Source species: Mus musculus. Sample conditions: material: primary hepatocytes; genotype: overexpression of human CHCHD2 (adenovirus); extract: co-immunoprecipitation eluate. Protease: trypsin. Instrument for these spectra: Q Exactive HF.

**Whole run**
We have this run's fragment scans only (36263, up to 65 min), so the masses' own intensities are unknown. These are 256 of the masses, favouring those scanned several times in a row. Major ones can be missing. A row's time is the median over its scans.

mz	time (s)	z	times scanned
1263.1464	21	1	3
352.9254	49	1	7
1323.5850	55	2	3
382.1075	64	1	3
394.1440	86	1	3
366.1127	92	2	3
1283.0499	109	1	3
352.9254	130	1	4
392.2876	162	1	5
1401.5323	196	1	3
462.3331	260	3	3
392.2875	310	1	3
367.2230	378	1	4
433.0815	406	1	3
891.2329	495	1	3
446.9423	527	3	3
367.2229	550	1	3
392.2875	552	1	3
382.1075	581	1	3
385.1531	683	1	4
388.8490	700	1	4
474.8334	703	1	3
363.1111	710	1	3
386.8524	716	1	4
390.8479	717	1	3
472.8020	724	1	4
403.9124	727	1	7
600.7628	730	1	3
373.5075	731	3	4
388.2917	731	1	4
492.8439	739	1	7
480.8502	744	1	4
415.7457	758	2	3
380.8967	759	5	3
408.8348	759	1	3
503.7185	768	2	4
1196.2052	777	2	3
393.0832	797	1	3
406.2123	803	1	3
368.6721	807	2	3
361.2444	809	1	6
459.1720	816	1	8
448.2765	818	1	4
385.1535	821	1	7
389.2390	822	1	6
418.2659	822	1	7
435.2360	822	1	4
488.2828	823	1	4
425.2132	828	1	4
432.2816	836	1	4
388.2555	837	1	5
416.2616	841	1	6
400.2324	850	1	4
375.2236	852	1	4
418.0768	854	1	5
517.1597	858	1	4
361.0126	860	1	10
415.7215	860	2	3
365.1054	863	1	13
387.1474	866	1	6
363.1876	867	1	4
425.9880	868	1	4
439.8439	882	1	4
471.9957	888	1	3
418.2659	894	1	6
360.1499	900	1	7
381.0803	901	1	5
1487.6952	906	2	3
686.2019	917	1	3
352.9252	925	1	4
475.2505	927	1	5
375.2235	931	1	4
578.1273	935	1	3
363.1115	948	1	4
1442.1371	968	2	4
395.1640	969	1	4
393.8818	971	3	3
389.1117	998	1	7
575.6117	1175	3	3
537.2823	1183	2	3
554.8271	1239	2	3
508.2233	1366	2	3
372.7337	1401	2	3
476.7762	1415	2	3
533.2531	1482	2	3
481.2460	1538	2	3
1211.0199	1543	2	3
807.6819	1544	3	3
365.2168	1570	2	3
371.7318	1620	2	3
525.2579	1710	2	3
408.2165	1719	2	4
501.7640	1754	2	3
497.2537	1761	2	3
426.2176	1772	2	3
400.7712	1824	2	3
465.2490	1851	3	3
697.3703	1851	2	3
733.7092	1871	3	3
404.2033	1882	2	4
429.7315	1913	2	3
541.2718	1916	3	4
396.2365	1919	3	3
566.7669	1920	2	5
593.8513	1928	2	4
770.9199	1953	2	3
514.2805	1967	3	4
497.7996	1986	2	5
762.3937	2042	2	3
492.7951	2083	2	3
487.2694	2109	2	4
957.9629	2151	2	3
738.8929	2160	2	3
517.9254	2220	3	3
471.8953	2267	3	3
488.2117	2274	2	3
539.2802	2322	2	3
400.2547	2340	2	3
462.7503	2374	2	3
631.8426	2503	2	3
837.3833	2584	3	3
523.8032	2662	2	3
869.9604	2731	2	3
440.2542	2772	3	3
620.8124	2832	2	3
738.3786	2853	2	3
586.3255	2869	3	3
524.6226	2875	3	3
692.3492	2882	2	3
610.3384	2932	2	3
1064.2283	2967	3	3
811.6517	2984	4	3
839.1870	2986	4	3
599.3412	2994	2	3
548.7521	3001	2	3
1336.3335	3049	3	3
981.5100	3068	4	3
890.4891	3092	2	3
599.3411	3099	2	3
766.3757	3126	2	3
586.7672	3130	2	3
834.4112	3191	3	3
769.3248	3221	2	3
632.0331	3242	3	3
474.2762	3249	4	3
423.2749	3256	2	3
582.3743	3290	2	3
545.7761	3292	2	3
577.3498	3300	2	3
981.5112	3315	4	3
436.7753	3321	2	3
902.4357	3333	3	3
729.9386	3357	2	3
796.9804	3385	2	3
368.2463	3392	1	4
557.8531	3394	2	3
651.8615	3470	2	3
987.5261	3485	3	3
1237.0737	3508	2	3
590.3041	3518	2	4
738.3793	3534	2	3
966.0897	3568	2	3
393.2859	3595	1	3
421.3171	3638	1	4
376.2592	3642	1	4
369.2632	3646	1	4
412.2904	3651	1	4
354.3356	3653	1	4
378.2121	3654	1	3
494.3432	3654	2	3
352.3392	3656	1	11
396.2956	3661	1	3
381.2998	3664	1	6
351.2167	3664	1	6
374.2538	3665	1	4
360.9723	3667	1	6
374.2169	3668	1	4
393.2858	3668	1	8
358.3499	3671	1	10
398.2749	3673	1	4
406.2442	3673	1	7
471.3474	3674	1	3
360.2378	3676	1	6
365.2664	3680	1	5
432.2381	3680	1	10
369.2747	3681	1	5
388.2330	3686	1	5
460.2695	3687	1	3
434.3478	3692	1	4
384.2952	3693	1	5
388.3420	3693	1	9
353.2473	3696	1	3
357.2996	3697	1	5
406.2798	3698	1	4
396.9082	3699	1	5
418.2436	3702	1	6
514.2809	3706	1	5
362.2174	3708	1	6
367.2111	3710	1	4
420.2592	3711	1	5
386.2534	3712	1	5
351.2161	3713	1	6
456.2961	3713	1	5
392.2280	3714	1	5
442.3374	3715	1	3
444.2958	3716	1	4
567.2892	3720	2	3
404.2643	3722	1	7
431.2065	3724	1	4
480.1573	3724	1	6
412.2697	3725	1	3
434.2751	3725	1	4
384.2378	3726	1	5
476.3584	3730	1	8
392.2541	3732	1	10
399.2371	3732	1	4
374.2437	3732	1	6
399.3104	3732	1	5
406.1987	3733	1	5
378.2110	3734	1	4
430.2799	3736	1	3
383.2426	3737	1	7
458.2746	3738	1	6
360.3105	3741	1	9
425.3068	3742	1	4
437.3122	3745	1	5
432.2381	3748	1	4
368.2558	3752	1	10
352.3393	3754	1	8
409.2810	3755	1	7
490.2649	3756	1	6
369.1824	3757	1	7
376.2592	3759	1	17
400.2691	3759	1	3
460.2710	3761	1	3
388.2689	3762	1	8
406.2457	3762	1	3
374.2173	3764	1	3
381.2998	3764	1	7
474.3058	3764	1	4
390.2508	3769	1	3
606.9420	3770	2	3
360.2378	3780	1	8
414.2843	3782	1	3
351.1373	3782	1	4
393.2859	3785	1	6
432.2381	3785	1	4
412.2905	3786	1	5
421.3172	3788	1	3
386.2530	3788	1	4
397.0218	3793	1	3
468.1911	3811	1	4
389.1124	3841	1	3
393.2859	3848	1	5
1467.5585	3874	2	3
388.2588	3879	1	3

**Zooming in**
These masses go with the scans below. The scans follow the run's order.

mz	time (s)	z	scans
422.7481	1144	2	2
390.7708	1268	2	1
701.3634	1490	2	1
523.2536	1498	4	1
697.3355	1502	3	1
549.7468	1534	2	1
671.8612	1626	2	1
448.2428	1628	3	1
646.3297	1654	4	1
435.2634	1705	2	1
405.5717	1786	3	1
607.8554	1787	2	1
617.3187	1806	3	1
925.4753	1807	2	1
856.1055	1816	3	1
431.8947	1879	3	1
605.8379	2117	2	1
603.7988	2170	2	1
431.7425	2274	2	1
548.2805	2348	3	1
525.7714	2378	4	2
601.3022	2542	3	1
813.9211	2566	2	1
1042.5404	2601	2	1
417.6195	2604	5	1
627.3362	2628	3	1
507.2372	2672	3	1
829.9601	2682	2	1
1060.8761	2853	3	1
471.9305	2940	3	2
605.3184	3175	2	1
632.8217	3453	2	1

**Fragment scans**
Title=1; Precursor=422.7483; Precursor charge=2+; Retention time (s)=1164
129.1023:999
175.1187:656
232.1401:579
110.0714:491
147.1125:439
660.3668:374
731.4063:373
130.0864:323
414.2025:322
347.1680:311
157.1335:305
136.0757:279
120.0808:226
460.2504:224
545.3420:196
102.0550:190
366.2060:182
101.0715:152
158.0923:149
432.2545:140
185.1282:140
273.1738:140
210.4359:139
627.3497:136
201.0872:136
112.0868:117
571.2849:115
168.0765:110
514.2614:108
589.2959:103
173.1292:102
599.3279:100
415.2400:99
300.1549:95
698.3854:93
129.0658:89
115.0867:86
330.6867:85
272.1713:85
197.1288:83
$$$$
Matched peaks: 175.12 is y(1) +R | 432.25 is y(3) +KE | 545.34 is y(4) +L | 273.17 is y(4)²⁺ | 660.37 is y(5) +D | 330.69 is y(5)²⁺ | 731.41 is y(6) +A | 366.21 is y(6)²⁺ | 185.13 is b(2) +IA | 300.15 is b(3) +D | 158.09 is y(1)-NH3 | 157.13 is a(2) | 102.06 is immonium E | 112.09 is immonium R-NH3
Rank 1: IADLKER, 0.98

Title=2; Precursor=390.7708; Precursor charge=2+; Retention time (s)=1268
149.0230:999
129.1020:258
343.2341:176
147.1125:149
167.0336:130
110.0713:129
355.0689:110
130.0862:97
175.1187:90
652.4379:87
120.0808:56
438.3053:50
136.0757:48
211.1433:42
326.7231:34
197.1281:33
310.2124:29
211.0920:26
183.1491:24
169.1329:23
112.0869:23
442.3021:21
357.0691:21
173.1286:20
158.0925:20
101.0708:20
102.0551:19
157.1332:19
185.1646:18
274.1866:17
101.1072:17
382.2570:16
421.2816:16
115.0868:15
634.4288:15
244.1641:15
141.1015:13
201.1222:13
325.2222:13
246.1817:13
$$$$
Matched peaks: 147.11 is y(1) +K | 246.18 is y(2) +V | 343.23 is y(3) +P | 442.30 is y(4) +V | 652.44 is y(6) +PL | 326.72 is y(6)²⁺ | 438.31 is b(4) | 634.43 is b(6) +PV | 129.10 is y(1)-H2O | 130.09 is y(1)-NH3 | 325.22 is y(3)-H2O | 421.28 is b(4)-NH3 | 211.14 is b(4)-NH3²⁺ | 101.11 is a(1) | 382.26 is parent-NH3²⁺ | 310.21 is internal-PLV
Rank 1: KPLVPVK, 0.99

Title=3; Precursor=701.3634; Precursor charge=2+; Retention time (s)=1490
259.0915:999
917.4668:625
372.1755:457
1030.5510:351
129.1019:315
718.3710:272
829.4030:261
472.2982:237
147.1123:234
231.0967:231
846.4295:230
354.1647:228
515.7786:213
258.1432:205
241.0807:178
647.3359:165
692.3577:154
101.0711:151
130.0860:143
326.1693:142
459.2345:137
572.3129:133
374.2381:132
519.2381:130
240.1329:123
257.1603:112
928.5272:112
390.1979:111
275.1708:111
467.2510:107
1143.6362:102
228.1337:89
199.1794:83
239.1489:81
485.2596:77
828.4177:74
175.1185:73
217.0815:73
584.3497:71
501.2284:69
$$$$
Matched peaks: 147.11 is y(1) +K | 390.20 is y(3) +NE | 519.24 is y(4) +E | 647.34 is y(5) +K | 718.37 is y(6) +A | 846.43 is y(7) +Q | 917.47 is y(8) +A | 459.23 is y(8)²⁺ | 1030.55 is y(9) +L | 515.78 is y(9)²⁺ | 1143.64 is y(10) +I | 259.09 is b(2) +EE | 372.18 is b(3) +I | 485.26 is b(4) +L | 129.10 is y(1)-H2O | 130.09 is y(1)-NH3 | 258.14 is y(2)-H2O | 501.23 is y(4)-H2O | 828.42 is y(7)-H2O | 829.40 is y(7)-NH3 | 241.08 is b(2)-H2O | 354.16 is b(3)-H2O | 467.25 is b(4)-H2O | 231.10 is a(2) | 692.36 is parent-H2O²⁺ | 101.07 is immonium Q
Rank 1: EEILAQAKENEK, 0.99

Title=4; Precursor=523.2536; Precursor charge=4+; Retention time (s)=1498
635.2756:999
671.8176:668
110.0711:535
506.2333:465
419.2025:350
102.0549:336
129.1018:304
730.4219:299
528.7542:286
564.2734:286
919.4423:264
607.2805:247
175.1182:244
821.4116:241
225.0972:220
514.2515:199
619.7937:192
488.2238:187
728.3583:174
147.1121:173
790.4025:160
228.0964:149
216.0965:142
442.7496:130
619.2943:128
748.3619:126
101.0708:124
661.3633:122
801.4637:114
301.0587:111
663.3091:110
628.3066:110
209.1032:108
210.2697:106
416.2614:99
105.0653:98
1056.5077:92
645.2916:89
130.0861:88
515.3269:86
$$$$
Matched peaks: 147.11 is y(1) +K | 661.36 is y(5) | 790.40 is y(6) +E | 919.44 is y(7) +E | 1056.51 is y(8) +H | 528.75 is y(8)²⁺ | 564.27 is y(9)²⁺ +A | 628.31 is y(10)²⁺ +Q | 671.82 is y(11)²⁺ +S | 728.36 is y(12)²⁺ +L | 645.29 is y(16)³⁺ | 419.20 is b(3) +RFD | 506.23 is b(4) +S | 635.28 is b(5) +E | 748.36 is b(6) +L | 129.10 is y(1)-H2O | 130.09 is y(1)-NH3 | 619.29 is y(10)-H2O²⁺ | 619.79 is y(10)-NH3²⁺ | 663.31 is y(11)-NH3²⁺ | 488.22 is b(4)-H2O | 607.28 is a(5) | 209.10 is internal-AH | 216.10 is internal-SQ | 101.07 is immonium Q | 102.05 is immonium E | 110.07 is immonium H
Rank 1: RFDSELSQAHEETQREK, 0.99

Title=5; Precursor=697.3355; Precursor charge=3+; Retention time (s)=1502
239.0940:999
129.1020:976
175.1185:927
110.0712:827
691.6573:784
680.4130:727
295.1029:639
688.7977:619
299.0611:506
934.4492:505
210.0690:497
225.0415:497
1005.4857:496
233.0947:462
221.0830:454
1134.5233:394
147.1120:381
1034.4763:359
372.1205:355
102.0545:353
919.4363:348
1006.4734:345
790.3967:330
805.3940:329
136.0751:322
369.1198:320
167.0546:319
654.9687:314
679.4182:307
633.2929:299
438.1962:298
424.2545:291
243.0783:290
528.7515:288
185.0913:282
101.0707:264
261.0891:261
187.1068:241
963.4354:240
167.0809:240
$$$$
The same neutral mass as scan 4, at another charge and at about the same time. Recurring here: that scan's y(1), y(6), y(7) and y(8)²⁺.
Matched peaks: 147.11 is y(1) +K | 790.40 is y(6) | 919.44 is y(7) +E | 528.75 is y(8)²⁺ +H | 963.44 is b(8) | 1034.48 is b(9) +A | 129.10 is y(1)-H2O | 691.66 is parent-NH3³⁺ | 101.07 is immonium Q | 102.05 is immonium E | 110.07 is immonium H
Rank 1: RFDSELSQAHEETQREK, 0.90

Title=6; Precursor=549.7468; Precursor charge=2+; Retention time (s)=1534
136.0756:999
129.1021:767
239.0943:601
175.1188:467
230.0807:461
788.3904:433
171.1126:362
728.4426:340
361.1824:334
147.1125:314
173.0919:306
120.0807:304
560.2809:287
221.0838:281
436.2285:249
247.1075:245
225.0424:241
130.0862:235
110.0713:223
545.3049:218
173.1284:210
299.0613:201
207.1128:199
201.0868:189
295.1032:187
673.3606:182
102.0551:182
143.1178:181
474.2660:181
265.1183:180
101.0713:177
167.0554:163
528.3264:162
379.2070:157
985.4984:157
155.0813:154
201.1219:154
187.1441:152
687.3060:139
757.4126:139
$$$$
Matched peaks: 175.12 is y(1) +R | 560.28 is y(5) | 673.36 is y(6) +L | 788.39 is y(7) +D | 247.11 is b(2)-CH4SO | 102.06 is immonium E | 136.08 is immonium Y
Rank 1: YM[Oxidation]DLAENAR, 0.99

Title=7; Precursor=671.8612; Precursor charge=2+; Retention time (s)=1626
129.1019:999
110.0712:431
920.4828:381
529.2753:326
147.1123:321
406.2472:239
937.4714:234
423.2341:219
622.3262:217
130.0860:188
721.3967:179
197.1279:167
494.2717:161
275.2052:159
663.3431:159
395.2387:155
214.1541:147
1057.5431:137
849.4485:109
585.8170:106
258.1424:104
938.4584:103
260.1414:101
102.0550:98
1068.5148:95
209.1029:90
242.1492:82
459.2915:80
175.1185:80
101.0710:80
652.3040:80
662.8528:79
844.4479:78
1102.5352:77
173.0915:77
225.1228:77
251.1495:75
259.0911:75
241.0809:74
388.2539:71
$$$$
Matched peaks: 147.11 is y(1) +K | 275.21 is y(2) +K | 406.25 is y(3) +M | 849.45 is y(7) | 920.48 is y(8) +A | 1057.54 is y(9) +H | 529.28 is y(9)²⁺ | 585.82 is y(10)²⁺ +L | 173.09 is b(2) +AT | 423.23 is b(4) +LH | 494.27 is b(5) +A | 622.33 is b(6) +Q | 721.40 is b(7) +V | 937.47 is b(9) +TD | 1068.51 is b(10) +M | 129.10 is y(1)-H2O | 130.09 is y(1)-NH3 | 395.24 is a(4) | 662.85 is parent-H2O²⁺ | 663.34 is parent-NH3²⁺ | 209.10 is internal-HA | 251.15 is internal-LH | 260.14 is internal-MK | 101.07 is immonium Q | 110.07 is immonium H
Rank 1: ATLHAQVTDMKK, 0.99

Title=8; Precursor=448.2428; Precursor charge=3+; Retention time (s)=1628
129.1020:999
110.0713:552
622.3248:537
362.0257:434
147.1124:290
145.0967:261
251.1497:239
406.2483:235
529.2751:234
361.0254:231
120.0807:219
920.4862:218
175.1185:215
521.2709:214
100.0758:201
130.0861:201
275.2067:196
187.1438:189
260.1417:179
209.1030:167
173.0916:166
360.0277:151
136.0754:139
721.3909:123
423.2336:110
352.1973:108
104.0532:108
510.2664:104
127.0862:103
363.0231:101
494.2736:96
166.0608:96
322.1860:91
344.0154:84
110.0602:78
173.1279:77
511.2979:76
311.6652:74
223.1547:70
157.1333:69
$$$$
The same neutral mass as scan 7, at another charge and at about the same time. Recurring here: scan 7's b(5), b(6), b(7), y(1), y(2), y(3), y(8) and y(9)²⁺.
Matched peaks: 147.11 is y(1) +K | 275.21 is y(2) +K | 406.25 is y(3) +M | 521.27 is y(4) +D | 920.49 is y(8) | 529.28 is y(9)²⁺ +H | 173.09 is b(2) +AT | 423.23 is b(4) +LH | 494.27 is b(5) +A | 622.32 is b(6) +Q | 311.67 is b(6)²⁺ | 721.39 is b(7) +V | 129.10 is y(1)-H2O | 130.09 is y(1)-NH3 | 352.20 is b(7)-H2O²⁺ | 145.10 is a(2) | 209.10 is internal-HA | 223.15 is internal-LH-CO | 251.15 is internal-LH | 260.14 is internal-MK | 322.19 is internal-LHA | 104.05 is immonium M | 110.07 is immonium H
Rank 1: ATLHAQVTDMKK, 0.99

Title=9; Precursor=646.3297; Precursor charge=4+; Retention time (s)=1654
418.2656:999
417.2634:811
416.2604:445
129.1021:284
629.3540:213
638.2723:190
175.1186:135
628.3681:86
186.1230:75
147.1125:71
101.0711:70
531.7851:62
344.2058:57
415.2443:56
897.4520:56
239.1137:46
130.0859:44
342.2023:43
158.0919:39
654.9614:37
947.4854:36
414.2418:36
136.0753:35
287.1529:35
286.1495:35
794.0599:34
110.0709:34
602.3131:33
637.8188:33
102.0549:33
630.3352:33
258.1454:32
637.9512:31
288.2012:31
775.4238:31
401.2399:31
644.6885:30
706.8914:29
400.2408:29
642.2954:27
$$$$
Matched peaks: 147.11 is y(1) +K | 706.89 is y(12)²⁺ | 775.42 is y(13)²⁺ +H | 897.45 is y(15)²⁺ +DE | 186.12 is b(2) +GK | 129.10 is y(1)-H2O | 130.09 is y(1)-NH3 | 258.15 is y(2)-NH3 | 101.07 is immonium Q | 102.05 is immonium E | 110.07 is immonium H
Rank 1: GKQTM[Oxidation]QVDEHARPQTTLEQLQK, 0.60

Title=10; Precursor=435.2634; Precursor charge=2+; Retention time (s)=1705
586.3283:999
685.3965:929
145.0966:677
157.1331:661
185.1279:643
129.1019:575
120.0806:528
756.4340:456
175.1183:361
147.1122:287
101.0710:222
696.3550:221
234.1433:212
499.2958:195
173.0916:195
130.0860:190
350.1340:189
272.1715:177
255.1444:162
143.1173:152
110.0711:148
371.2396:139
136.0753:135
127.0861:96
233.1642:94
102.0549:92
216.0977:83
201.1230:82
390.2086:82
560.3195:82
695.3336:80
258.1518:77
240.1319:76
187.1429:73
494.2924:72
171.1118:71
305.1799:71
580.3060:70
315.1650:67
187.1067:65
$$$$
Matched peaks: 175.12 is y(1) +R | 272.17 is y(2) +P | 371.24 is y(3) +V | 586.33 is y(5) +SQ | 685.40 is y(6) +V | 756.43 is y(7) +A | 185.13 is b(2) +LA | 255.14 is y(2)-NH3 | 157.13 is a(2) | 143.12 is internal-AV-CO | 171.11 is internal-AV | 187.11 is internal-VS | 216.10 is internal-SQ | 315.17 is internal-VSQ | 101.07 is immonium Q
Rank 1: LAVSQVPR, 0.99

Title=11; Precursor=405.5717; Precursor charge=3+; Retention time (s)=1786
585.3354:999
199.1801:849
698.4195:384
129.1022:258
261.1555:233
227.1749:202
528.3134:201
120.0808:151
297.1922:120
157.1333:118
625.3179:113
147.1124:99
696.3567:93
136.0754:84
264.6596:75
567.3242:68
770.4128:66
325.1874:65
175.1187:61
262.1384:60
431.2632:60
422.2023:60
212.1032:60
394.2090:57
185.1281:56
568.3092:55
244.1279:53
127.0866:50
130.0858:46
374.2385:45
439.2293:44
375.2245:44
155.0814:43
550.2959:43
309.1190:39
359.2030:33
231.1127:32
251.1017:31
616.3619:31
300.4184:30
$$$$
Matched peaks: 147.11 is y(1) +K | 616.36 is y(5) | 227.17 is b(2) +LI | 698.42 is b(6) | 129.10 is y(1)-H2O | 130.09 is y(1)-NH3 | 199.18 is a(2)
Rank 1: LIDEKVQELK, 0.90
Apparently also in the isolation window: ILGPGLNK [z=2] - 261.16 is y(2) | 374.24 is y(3) | 431.26 is y(4) | 528.31 is y(5) | 585.34 is y(6)

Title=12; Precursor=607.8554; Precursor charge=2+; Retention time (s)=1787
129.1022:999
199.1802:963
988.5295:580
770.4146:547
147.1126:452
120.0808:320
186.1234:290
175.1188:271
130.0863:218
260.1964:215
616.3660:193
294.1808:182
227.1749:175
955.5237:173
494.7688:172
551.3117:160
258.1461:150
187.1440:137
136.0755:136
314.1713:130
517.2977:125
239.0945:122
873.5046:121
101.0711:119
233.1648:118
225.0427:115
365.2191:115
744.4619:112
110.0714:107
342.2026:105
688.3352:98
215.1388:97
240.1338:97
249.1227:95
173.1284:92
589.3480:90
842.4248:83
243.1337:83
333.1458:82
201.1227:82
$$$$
Same neutral mass as scan 11, at another charge and at about the same time. Shared peaks include scan 11's b(2), y(1) and y(5).
Matched peaks: 147.11 is y(1) +K | 260.20 is y(2) +L | 517.30 is y(4) +QE | 616.37 is y(5) +V | 744.46 is y(6) +K | 873.50 is y(7) +E | 988.53 is y(8) +D | 494.77 is y(8)²⁺ | 551.31 is y(9)²⁺ +I | 227.17 is b(2) +LI | 342.20 is b(3) +D | 129.10 is y(1)-H2O | 130.09 is y(1)-NH3 | 199.18 is a(2) | 215.14 is internal-EL-CO | 240.13 is internal-EK-H2O | 243.13 is internal-EL | 258.15 is internal-EK | 101.07 is immonium Q
Rank 1: LIDEKVQELK, 0.99

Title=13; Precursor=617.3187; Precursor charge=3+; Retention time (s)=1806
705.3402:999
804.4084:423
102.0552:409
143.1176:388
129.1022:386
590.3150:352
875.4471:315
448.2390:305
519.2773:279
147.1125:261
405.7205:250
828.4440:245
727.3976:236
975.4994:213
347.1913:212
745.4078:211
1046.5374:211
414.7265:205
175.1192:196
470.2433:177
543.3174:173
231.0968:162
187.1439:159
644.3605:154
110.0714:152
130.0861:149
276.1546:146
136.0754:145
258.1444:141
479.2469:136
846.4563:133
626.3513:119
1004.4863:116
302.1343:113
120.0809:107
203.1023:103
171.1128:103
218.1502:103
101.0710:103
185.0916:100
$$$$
Matched peaks: 147.11 is y(1) +K | 276.15 is y(2) +E | 347.19 is y(3) +A | 448.24 is y(4) +T | 519.28 is y(5) +A | 590.32 is y(6) +A | 705.34 is y(7) +D | 804.41 is y(8) +V | 875.45 is y(9) +A | 1004.49 is y(10) +E | 543.32 is b(5) | 644.36 is b(6) +T | 745.41 is b(7) +T | 846.46 is b(8) +T | 975.50 is b(9) +E | 1046.54 is b(10) +A | 129.10 is y(1)-H2O | 130.09 is y(1)-NH3 | 258.14 is y(2)-H2O | 626.35 is b(6)-H2O | 727.40 is b(7)-H2O | 828.44 is b(8)-H2O | 414.73 is b(8)-H2O²⁺ | 479.25 is b(9)-H2O²⁺ | 187.14 is a(2) | 143.12 is internal-AV-CO | 171.11 is internal-AV | 185.09 is internal-TT-H2O | 203.10 is internal-TT | 231.10 is internal-ET | 302.13 is internal-TEA | 102.06 is immonium E
Rank 1: TLK[Methyl]GETTTEAVDAATAEK, 0.45 / TLKGE[Methyl]TTTEAVDAATAEK, 0.40

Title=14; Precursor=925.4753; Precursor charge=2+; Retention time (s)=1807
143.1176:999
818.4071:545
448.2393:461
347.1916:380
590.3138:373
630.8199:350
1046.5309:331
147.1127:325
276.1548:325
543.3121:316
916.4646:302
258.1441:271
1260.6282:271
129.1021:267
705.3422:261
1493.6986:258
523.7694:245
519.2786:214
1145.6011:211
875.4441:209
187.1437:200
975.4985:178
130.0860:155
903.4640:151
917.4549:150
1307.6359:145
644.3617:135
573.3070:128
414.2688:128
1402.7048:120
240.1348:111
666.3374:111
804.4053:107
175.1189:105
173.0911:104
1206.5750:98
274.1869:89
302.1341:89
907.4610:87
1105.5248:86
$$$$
Matched peaks: 147.11 is y(1) +K | 276.15 is y(2) +E | 347.19 is y(3) +A | 448.24 is y(4) +T | 519.28 is y(5) +A | 590.31 is y(6) +A | 705.34 is y(7) +D | 804.41 is y(8) +V | 875.44 is y(9) +A | 1105.52 is y(11) +TE | 1206.58 is y(12) +T | 1307.64 is y(13) +T | 1493.70 is y(15) +GE | 818.41 is y(16)²⁺ +K[Methyl] | 414.27 is b(4) | 543.31 is b(5) +E | 644.36 is b(6) +T | 975.50 is b(9) +TTE | 1046.53 is b(10) +A | 523.77 is b(10)²⁺ | 1145.60 is b(11) +V | 573.31 is b(11)²⁺ | 1260.63 is b(12) +D | 630.82 is b(12)²⁺ | 666.34 is b(13)²⁺ +A | 1402.70 is b(14) +A | 129.10 is y(1)-H2O | 130.09 is y(1)-NH3 | 258.14 is y(2)-H2O | 187.14 is a(2) | 916.46 is parent-H2O²⁺ | 173.09 is internal-AT | 302.13 is internal-TEA
Rank 1: TLK[Methyl]GETTTEAVDAATAEK, 0.90

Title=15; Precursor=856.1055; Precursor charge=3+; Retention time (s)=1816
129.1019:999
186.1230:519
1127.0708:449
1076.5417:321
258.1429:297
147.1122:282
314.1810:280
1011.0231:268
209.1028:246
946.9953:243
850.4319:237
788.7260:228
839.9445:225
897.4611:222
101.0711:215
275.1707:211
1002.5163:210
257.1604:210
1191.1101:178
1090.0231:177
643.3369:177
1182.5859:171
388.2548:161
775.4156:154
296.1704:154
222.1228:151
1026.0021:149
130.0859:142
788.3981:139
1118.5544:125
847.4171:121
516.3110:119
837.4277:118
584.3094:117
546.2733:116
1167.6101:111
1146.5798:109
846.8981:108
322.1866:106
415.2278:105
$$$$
Matched peaks: 147.11 is y(1) +K | 275.17 is y(2) +Q | 388.25 is y(3) +L | 516.31 is y(4) +Q | 775.42 is y(13)²⁺ | 839.94 is y(14)²⁺ +E | 897.46 is y(15)²⁺ +D | 947.00 is y(16)²⁺ +V | 1011.02 is y(17)²⁺ +Q | 1076.54 is y(18)²⁺ +M | 1127.07 is y(19)²⁺ +T | 1191.11 is y(20)²⁺ +Q | 186.12 is b(2) +GK | 314.18 is b(3) +Q | 415.23 is b(4) +T | 546.27 is b(5) +M | 1026.00 is b(18)²⁺ | 1090.02 is b(19)²⁺ +Q | 1146.58 is b(20)²⁺ +L | 129.10 is y(1)-H2O | 130.09 is y(1)-NH3 | 257.16 is y(2)-H2O | 258.14 is y(2)-NH3 | 1002.52 is y(17)-NH3²⁺ | 1118.55 is y(19)-NH3²⁺ | 1182.59 is y(20)-NH3²⁺ | 296.17 is b(3)-H2O | 850.43 is parent-NH3³⁺ | 209.10 is internal-HA | 101.07 is immonium Q
Rank 1: GKQTMQVDEHARPQTTLEQLQK, 0.99

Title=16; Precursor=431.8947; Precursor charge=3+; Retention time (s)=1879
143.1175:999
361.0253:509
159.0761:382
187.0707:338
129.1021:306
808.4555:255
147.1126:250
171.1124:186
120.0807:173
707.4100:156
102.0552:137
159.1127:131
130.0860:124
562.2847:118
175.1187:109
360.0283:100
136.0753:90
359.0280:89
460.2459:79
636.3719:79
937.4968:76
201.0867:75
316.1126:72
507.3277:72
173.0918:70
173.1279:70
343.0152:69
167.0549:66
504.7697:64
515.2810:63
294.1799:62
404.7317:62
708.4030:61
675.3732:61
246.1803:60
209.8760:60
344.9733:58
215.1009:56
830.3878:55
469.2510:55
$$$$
Matched peaks: 147.11 is y(1) +K | 294.18 is y(2) +F | 507.33 is y(4) +K[Methyl]A | 636.37 is y(5) +E | 707.41 is y(6) +A | 808.46 is y(7) +T | 404.73 is y(7)²⁺ | 937.50 is y(8) +E | 469.25 is y(8)²⁺ | 504.77 is y(9)²⁺ +A | 562.28 is y(10)²⁺ +D | 171.11 is b(2) +AV | 129.10 is y(1)-H2O | 130.09 is y(1)-NH3 | 460.25 is y(8)-H2O²⁺ | 143.12 is a(2) | 159.08 is internal-DA-CO | 173.09 is internal-TA | 187.07 is internal-DA | 201.09 is internal-AE | 215.10 is internal-VD | 316.11 is internal-DAE | 102.06 is immonium E | 120.08 is immonium F
Rank 1: AVDAETAEK[Methyl]AFK, 0.85

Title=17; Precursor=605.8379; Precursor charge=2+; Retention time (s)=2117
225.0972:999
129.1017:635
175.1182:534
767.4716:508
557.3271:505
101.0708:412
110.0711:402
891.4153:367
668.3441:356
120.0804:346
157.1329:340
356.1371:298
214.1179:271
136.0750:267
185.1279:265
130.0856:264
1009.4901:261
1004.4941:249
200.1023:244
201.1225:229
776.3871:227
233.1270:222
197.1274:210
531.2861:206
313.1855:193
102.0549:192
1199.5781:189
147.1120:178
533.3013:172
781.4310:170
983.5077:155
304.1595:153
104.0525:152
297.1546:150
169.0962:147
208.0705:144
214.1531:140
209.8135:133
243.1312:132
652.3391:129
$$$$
Matched peaks: 147.11 is y(1) +K | 557.33 is y(5) | 767.47 is y(7) +PL | 214.12 is b(2) +VN | 129.10 is y(1)-H2O | 130.09 is y(1)-NH3 | 297.15 is b(3)-H2O | 102.05 is immonium E
Rank 1: VNTEPLPAIEK, 0.90
Apparently also in the isolation window: IAQLEEQLDNETKER [z=3] - 175.12 is y(1) | 185.13 is b(2) | 304.16 is y(2) | 313.19 is b(3) | 533.30 is y(4) | 776.39 is y(6) | 891.42 is y(7) | 1004.49 is y(8)

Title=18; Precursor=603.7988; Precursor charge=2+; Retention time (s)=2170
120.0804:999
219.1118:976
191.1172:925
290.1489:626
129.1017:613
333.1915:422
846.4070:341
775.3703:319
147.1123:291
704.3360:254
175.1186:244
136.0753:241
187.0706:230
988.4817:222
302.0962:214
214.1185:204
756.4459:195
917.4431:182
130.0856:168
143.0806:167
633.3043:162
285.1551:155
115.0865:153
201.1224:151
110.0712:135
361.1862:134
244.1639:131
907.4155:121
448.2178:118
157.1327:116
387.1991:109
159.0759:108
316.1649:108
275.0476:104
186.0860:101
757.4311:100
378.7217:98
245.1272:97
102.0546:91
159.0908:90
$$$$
Matched peaks: no ion series assigned
Rank 1: no confident match

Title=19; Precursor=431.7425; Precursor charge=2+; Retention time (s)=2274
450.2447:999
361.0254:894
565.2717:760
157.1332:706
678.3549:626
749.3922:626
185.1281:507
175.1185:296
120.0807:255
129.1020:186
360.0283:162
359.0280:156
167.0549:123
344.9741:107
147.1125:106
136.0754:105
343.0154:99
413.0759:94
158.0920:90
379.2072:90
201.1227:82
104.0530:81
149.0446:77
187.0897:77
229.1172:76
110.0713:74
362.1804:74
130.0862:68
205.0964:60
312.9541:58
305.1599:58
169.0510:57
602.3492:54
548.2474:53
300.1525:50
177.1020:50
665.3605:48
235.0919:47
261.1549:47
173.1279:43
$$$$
Matched peaks: 175.12 is y(1) +R | 379.21 is y(3) +GF | 450.24 is y(4) +A | 565.27 is y(5) +D | 678.35 is y(6) +I | 749.39 is y(7) +A | 185.13 is b(2) +IA | 158.09 is y(1)-NH3 | 305.16 is y(2)-NH3 | 362.18 is y(3)-NH3 | 548.25 is y(5)-NH3 | 157.13 is a(2) | 177.10 is internal-GF-CO | 201.12 is internal-ID-CO | 205.10 is internal-GF | 229.12 is internal-ID | 300.15 is internal-AID | 120.08 is immonium F
Rank 1: IAIDAGFR, 0.99

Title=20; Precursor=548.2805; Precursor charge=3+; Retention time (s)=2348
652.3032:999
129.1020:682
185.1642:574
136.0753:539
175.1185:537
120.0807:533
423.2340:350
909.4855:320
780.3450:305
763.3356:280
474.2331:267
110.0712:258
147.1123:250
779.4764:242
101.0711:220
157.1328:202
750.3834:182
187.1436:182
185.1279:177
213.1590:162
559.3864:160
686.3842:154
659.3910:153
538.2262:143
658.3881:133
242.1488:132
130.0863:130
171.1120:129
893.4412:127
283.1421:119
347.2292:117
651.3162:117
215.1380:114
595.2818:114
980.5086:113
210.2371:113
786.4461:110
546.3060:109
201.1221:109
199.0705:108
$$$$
Matched peaks: 175.12 is y(1) +R | 423.23 is y(3) +FT | 595.28 is y(5) +GD | 652.30 is y(6) +G | 893.44 is y(8) +IQ | 213.16 is b(2) +VI | 750.38 is b(6) | 763.34 is y(7)-NH3 | 686.38 is b(6)-CH4SO | 185.16 is a(2) | 101.07 is immonium Q | 120.08 is immonium F
Rank 1: VIKDFM[Oxidation]IQGGDFTR, 0.90

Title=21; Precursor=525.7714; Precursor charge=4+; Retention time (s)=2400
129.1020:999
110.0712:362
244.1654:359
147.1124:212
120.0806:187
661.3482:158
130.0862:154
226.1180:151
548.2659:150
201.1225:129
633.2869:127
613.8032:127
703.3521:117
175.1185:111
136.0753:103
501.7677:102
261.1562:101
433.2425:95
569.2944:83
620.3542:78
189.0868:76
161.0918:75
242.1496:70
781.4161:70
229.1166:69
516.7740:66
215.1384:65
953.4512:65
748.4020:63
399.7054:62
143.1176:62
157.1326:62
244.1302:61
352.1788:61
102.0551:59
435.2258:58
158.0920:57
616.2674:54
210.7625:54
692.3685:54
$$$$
Matched peaks: 147.11 is y(1) +K | 261.16 is y(2) +N | 433.24 is y(4) +TA | 548.27 is y(5) +D | 661.35 is y(6) +I | 399.71 is y(7)²⁺ +H | 435.23 is y(8)²⁺ +A | 613.80 is y(11)²⁺ +DLE | 633.29 is b(5) | 129.10 is y(1)-H2O | 130.09 is y(1)-NH3 | 244.13 is y(2)-NH3 | 569.29 is b(5)-CH4SO | 616.27 is b(5)-NH3 | 102.06 is immonium E | 110.07 is immonium H
Rank 1: KLEM[Oxidation]DLKDLEAHIDTANK, 0.99

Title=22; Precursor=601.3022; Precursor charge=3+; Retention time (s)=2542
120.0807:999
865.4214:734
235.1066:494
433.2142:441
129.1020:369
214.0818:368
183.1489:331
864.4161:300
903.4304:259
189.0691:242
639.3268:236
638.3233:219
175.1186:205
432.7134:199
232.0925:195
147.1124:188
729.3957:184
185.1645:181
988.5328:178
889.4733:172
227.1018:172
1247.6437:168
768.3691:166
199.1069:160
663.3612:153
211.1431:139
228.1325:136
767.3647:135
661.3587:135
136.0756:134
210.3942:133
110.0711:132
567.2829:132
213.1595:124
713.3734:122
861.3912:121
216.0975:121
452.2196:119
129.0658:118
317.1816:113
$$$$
Matched peaks: 147.11 is y(1) +K | 713.37 is y(12)²⁺ | 129.10 is y(1)-H2O | 235.11 is a(2) | 110.07 is immonium H | 120.08 is immonium F
Rank 1: DFNPQHFLDDKGQLK, 0.60

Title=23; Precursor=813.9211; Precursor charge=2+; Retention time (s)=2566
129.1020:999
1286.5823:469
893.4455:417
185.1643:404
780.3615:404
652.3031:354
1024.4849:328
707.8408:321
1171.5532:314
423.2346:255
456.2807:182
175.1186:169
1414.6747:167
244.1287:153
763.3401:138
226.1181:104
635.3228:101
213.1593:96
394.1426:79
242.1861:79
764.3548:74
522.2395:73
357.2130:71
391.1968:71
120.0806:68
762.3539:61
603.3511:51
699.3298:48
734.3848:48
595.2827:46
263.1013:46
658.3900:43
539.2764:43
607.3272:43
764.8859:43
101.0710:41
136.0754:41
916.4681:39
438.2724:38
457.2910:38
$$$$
Compared with scan 20, this peptide measures about 15.99 Da lighter. Shared peaks include scan 20's b(2), y(1), y(3), y(5), y(6) and y(8). Moved by the same mass: that scan's b(6) to 734.38.
Matched peaks: 175.12 is y(1) +R | 423.23 is y(3) +FT | 595.28 is y(5) +GD | 652.30 is y(6) +G | 780.36 is y(7) +Q | 893.45 is y(8) +I | 1024.48 is y(9) +M | 1171.55 is y(10) +F | 1286.58 is y(11) +D | 1414.67 is y(12) +K | 707.84 is y(12)²⁺ | 213.16 is b(2) +VI | 456.28 is b(4) +KD | 603.35 is b(5) +F | 734.38 is b(6) +M | 762.35 is y(7)-H2O | 763.34 is y(7)-NH3 | 699.33 is y(12)-NH3²⁺ | 438.27 is b(4)-H2O | 185.16 is a(2) | 242.19 is internal-IK | 244.13 is internal-KD | 263.10 is internal-DF | 357.21 is internal-IKD | 391.20 is internal-KDF | 394.14 is internal-DFM | 522.24 is internal-KDFM | 101.07 is immonium Q | 120.08 is immonium F
Rank 1: VIKDFMIQGGDFTR, 0.99

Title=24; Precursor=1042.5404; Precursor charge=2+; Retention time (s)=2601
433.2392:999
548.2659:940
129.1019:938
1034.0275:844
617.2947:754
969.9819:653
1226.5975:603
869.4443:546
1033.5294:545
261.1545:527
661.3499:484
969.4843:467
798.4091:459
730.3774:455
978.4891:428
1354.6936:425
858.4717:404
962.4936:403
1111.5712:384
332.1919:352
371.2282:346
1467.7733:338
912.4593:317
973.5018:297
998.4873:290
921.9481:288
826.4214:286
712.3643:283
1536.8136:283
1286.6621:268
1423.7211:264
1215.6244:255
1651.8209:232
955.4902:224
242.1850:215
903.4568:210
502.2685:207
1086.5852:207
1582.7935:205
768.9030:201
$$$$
Compared with scan 21, the neutral mass is about 15.99 Da lighter. The peaks in common include scan 21's y(2), y(4), y(5) and y(6). Moved by the same mass: scan 21's b(5) to 617.29.
Matched peaks: 261.15 is y(2) +NK | 332.19 is y(3) +A | 433.24 is y(4) +T | 548.27 is y(5) +D | 661.35 is y(6) +I | 798.41 is y(7) +H | 869.44 is y(8) +A | 998.49 is y(9) +E | 1111.57 is y(10) +L | 1226.60 is y(11) +D | 1354.69 is y(12) +K | 1467.77 is y(13) +L | 1582.79 is y(14) +D | 921.95 is y(16)²⁺ +EM | 978.49 is y(17)²⁺ +L | 242.19 is b(2) +KL | 371.23 is b(3) +E | 502.27 is b(4) +M | 617.29 is b(5) +D | 730.38 is b(6) +L | 858.47 is b(7) +K | 973.50 is b(8) +D | 1086.59 is b(9) +L | 1215.62 is b(10) +E | 1286.66 is b(11) +A | 1423.72 is b(12) +H | 712.36 is b(12)²⁺ | 1536.81 is b(13) +I | 768.90 is b(13)²⁺ | 1651.82 is b(14) +D | 826.42 is b(14)²⁺ | 912.46 is b(16)²⁺ +TA | 969.48 is b(17)²⁺ +N | 129.10 is y(1)-H2O | 969.98 is y(17)-NH3²⁺ | 955.49 is b(8)-H2O | 903.46 is b(16)-H2O²⁺ | 1033.53 is parent-H2O²⁺ | 1034.03 is parent-NH3²⁺
Rank 1: KLEMDLKDLEAHIDTANK, 0.99

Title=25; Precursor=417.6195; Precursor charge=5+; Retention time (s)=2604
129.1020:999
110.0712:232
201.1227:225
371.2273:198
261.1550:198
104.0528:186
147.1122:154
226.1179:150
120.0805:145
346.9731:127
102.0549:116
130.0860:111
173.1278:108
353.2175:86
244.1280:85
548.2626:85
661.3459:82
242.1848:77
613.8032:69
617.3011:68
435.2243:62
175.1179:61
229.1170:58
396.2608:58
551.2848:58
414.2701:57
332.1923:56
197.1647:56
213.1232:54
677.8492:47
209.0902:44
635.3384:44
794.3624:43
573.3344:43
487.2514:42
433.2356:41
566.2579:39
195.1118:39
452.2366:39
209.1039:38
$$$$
The same neutral mass as scan 24, at another charge and at about the same time. The peaks in common include scan 24's b(2), b(3), b(5), y(2), y(3), y(4), y(5) and y(6).
Matched peaks: 147.11 is y(1) +K | 261.16 is y(2) +N | 332.19 is y(3) +A | 433.24 is y(4) +T | 548.26 is y(5) +D | 661.35 is y(6) +I | 435.22 is y(8)²⁺ +AH | 613.80 is y(11)²⁺ +DLE | 677.85 is y(12)²⁺ +K | 452.24 is y(12)³⁺ | 242.18 is b(2) +KL | 371.23 is b(3) +E | 617.30 is b(5) +MD | 487.25 is b(8)²⁺ +LKD | 551.28 is b(14)³⁺ | 129.10 is y(1)-H2O | 130.09 is y(1)-NH3 | 244.13 is y(2)-NH3 | 353.22 is b(3)-H2O | 201.12 is internal-DL-CO | 209.10 is internal-AH | 229.12 is internal-DL | 102.05 is immonium E | 104.05 is immonium M | 110.07 is immonium H
Rank 1: KLEMDLKDLEAHIDTANK, 0.99

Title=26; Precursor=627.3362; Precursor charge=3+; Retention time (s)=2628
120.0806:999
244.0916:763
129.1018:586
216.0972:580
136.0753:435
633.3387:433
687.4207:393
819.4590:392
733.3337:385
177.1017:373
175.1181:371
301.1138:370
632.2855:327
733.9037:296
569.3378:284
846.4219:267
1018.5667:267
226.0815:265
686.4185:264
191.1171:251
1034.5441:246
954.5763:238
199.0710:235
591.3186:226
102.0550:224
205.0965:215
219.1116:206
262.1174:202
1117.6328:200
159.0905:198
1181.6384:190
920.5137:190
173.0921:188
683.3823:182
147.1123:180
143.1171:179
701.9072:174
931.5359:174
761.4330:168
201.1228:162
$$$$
Matched peaks: 175.12 is y(1) +R | 633.34 is y(5) | 761.43 is y(6) +K | 931.54 is y(8) +GL | 1018.57 is y(9) +S | 1181.64 is y(10) +Y | 591.32 is y(10)²⁺ | 683.38 is y(12)²⁺ +AL | 733.90 is y(13)²⁺ +T | 244.09 is b(2) +NE | 301.11 is b(3) +G | 569.34 is y(5)-CH4SO | 954.58 is y(9)-CH4SO | 1117.63 is y(10)-CH4SO | 701.91 is y(13)-CH4SO²⁺ | 226.08 is b(2)-H2O | 216.10 is a(2) | 102.06 is immonium E | 136.08 is immonium Y
Rank 1: NEGITALYSGLKPTM[Oxidation]IR, 0.99
Apparently also in the isolation window: GFGFITPEDGSK [z=2] - 147.11 is y(1) | 205.10 is b(2) | 262.12 is b(3) | 632.29 is y(6) | 733.33 is y(7) | 846.42 is y(8)

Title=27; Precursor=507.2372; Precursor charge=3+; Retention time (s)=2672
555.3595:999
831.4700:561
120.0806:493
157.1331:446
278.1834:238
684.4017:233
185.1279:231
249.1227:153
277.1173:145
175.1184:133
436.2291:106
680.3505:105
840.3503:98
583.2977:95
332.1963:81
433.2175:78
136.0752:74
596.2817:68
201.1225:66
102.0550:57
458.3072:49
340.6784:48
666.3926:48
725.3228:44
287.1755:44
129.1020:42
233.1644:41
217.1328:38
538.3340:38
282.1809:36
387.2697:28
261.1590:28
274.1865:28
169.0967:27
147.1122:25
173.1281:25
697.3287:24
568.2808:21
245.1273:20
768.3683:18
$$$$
Matched peaks: 175.12 is y(1) +R | 436.23 is y(3) +FN | 583.30 is y(4) +F | 680.35 is y(5) +P | 340.68 is y(5)²⁺ | 433.22 is b(3) +RFE | 596.28 is b(4) +Y | 725.32 is b(5) +E | 840.35 is b(6) +D | 697.33 is a(5) | 102.06 is immonium E | 120.08 is immonium F | 136.08 is immonium Y
Rank 1: RFEYEDPFFNR, 0.99

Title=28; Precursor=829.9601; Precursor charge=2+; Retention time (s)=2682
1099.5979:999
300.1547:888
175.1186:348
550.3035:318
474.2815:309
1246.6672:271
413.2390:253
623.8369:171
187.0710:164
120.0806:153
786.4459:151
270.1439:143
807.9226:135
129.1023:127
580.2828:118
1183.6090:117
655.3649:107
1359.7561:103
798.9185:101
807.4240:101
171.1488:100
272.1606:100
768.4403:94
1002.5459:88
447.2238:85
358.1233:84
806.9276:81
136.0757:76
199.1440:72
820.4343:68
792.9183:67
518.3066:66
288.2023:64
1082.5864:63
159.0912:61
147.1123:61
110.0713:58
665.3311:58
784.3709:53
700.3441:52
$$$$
Matched peaks: 175.12 is y(1) +R | 518.31 is y(4) +SQK | 655.36 is y(5) +H | 768.44 is y(6) +I | 1002.55 is y(8) +SF | 1099.60 is y(9) +P | 550.30 is y(9)²⁺ | 1246.67 is y(10) +F | 623.84 is y(10)²⁺ | 1359.76 is y(11) +L | 187.07 is b(2) +DA | 300.15 is b(3) +I | 413.24 is b(4) +L | 272.16 is a(3) | 110.07 is immonium H | 120.08 is immonium F
Rank 1: DAILFPSFIHSQKR, 0.45 / DALLFPSFIHSQKR, 0.45

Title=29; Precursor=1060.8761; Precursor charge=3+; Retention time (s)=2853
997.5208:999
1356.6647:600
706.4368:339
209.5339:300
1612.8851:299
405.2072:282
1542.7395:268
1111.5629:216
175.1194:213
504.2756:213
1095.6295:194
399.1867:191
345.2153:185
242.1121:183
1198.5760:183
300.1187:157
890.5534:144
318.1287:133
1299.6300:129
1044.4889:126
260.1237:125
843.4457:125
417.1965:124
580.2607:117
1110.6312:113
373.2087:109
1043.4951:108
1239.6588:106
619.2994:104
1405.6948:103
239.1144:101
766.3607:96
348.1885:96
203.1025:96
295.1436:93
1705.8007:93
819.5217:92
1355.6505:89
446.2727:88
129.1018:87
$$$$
Matched peaks: no ion series assigned
Rank 1: unknown

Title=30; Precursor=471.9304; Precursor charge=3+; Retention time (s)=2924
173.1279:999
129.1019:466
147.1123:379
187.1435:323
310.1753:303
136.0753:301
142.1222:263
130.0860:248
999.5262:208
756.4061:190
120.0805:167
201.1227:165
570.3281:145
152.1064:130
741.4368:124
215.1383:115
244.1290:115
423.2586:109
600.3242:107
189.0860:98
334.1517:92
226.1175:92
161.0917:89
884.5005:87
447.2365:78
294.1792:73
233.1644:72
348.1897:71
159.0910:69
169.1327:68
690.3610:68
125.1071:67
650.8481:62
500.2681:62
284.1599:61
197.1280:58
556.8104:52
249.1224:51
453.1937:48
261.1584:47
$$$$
Matched peaks: 147.11 is y(1) +K | 310.18 is y(2) +Y | 423.26 is y(3) +L | 570.33 is y(4) +F | 756.41 is y(5) +W | 884.50 is y(6) +K | 999.53 is y(7) +D | 500.27 is y(7)²⁺ | 556.81 is y(8)²⁺ +I | 600.32 is y(9)²⁺ +S | 650.85 is y(10)²⁺ +T | 215.14 is b(2) +LT | 129.10 is y(1)-H2O | 130.09 is y(1)-NH3 | 197.13 is b(2)-H2O | 284.16 is b(3)-H2O | 187.14 is a(2) | 161.09 is internal-TS-CO | 173.13 is internal-SI-CO | 189.09 is internal-TS | 201.12 is internal-SI | 233.16 is internal-FL-CO | 244.13 is internal-DK | 261.16 is internal-FL | 334.15 is internal-WF | 447.24 is internal-WFL | 120.08 is immonium F | 136.08 is immonium Y | 159.09 is immonium W
Rank 1: LTSIDKWFLYK, 0.99

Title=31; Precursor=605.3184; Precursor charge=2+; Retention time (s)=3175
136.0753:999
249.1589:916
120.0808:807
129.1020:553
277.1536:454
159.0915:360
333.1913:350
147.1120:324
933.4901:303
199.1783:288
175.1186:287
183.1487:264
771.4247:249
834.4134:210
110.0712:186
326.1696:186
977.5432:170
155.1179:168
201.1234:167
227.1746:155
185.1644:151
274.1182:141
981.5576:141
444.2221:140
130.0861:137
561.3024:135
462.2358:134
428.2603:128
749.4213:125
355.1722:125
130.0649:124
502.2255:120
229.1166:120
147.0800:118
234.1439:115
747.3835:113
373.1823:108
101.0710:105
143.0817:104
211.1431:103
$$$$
Matched peaks: 147.11 is y(1) +K | 333.19 is y(2) +W | 462.24 is y(3) +E | 561.30 is y(4) +V | 747.38 is y(5) +W | 834.41 is y(6) +S | 933.49 is y(7) +V | 277.15 is b(2) +LY | 129.10 is y(1)-H2O | 130.09 is y(1)-NH3 | 444.22 is y(3)-H2O | 249.16 is a(2) | 201.12 is internal-VE-CO | 229.12 is internal-VE | 274.12 is internal-SW | 502.23 is internal-SWVE | 136.08 is immonium Y | 159.09 is immonium W
Rank 1: LYVSWVEWK, 0.99

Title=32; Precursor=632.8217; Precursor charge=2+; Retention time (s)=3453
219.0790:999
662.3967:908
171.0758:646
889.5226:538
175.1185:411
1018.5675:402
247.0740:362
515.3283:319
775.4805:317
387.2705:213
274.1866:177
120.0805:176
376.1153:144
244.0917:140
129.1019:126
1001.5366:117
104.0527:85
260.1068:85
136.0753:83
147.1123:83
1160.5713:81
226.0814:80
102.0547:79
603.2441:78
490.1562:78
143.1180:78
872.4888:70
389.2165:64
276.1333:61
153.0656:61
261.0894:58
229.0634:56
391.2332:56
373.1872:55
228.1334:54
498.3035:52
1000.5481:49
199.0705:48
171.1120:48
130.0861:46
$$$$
Matched peaks: 175.12 is y(1) +R | 274.19 is y(2) +V | 387.27 is y(3) +L | 515.33 is y(4) +Q | 662.40 is y(5) +F | 775.48 is y(6) +L | 889.52 is y(7) +N | 1018.57 is y(8) +E | 247.07 is b(2) +DM | 376.12 is b(3) +E | 490.16 is b(4) +N | 603.24 is b(5) +L | 498.30 is y(4)-NH3 | 872.49 is y(7)-NH3 | 1000.55 is y(8)-H2O | 1001.54 is y(8)-NH3 | 229.06 is b(2)-H2O | 219.08 is a(2) | 226.08 is internal-EN-H2O | 228.13 is internal-NL | 244.09 is internal-EN | 261.09 is internal-ME | 276.13 is internal-FQ | 389.22 is internal-LFQ | 102.05 is immonium E | 104.05 is immonium M | 120.08 is immonium F
Rank 1: DMENLFQLVR, 0.99

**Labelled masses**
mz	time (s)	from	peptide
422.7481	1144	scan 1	IADLKER
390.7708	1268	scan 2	KPLVPVK
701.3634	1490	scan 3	EEILAQAKENEK
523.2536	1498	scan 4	RFDSELSQAHEETQREK
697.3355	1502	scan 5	RFDSELSQAHEETQREK
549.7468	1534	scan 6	YM[Oxidation]DLAENAR
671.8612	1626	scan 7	ATLHAQVTDMKK
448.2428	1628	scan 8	ATLHAQVTDMKK
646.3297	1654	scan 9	GKQTM[Oxidation]QVDEHARPQTTLEQLQK (uncertain)
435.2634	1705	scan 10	LAVSQVPR
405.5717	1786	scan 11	LIDEKVQELK
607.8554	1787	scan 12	LIDEKVQELK
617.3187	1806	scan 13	TLK[Methyl]GETTTEAVDAATAEK (site uncertain)
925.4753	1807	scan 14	TLK[Methyl]GETTTEAVDAATAEK
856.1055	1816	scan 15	GKQTMQVDEHARPQTTLEQLQK
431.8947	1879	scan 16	AVDAETAEK[Methyl]AFK
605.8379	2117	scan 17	VNTEPLPAIEK
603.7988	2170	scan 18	not assigned
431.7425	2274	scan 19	IAIDAGFR
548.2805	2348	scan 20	VIKDFM[Oxidation]IQGGDFTR
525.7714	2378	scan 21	KLEM[Oxidation]DLKDLEAHIDTANK
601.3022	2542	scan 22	DFNPQHFLDDKGQLK (uncertain)
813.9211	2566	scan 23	VIKDFMIQGGDFTR
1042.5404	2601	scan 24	KLEMDLKDLEAHIDTANK
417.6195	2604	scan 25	KLEMDLKDLEAHIDTANK
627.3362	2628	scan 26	NEGITALYSGLKPTM[Oxidation]IR
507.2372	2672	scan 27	RFEYEDPFFNR
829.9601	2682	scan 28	DAILFPSFIHSQKR (I or L uncertain)
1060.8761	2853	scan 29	not assigned
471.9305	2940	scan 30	LTSIDKWFLYK
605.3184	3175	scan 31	LYVSWVEWK
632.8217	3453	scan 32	DMENLFQLVR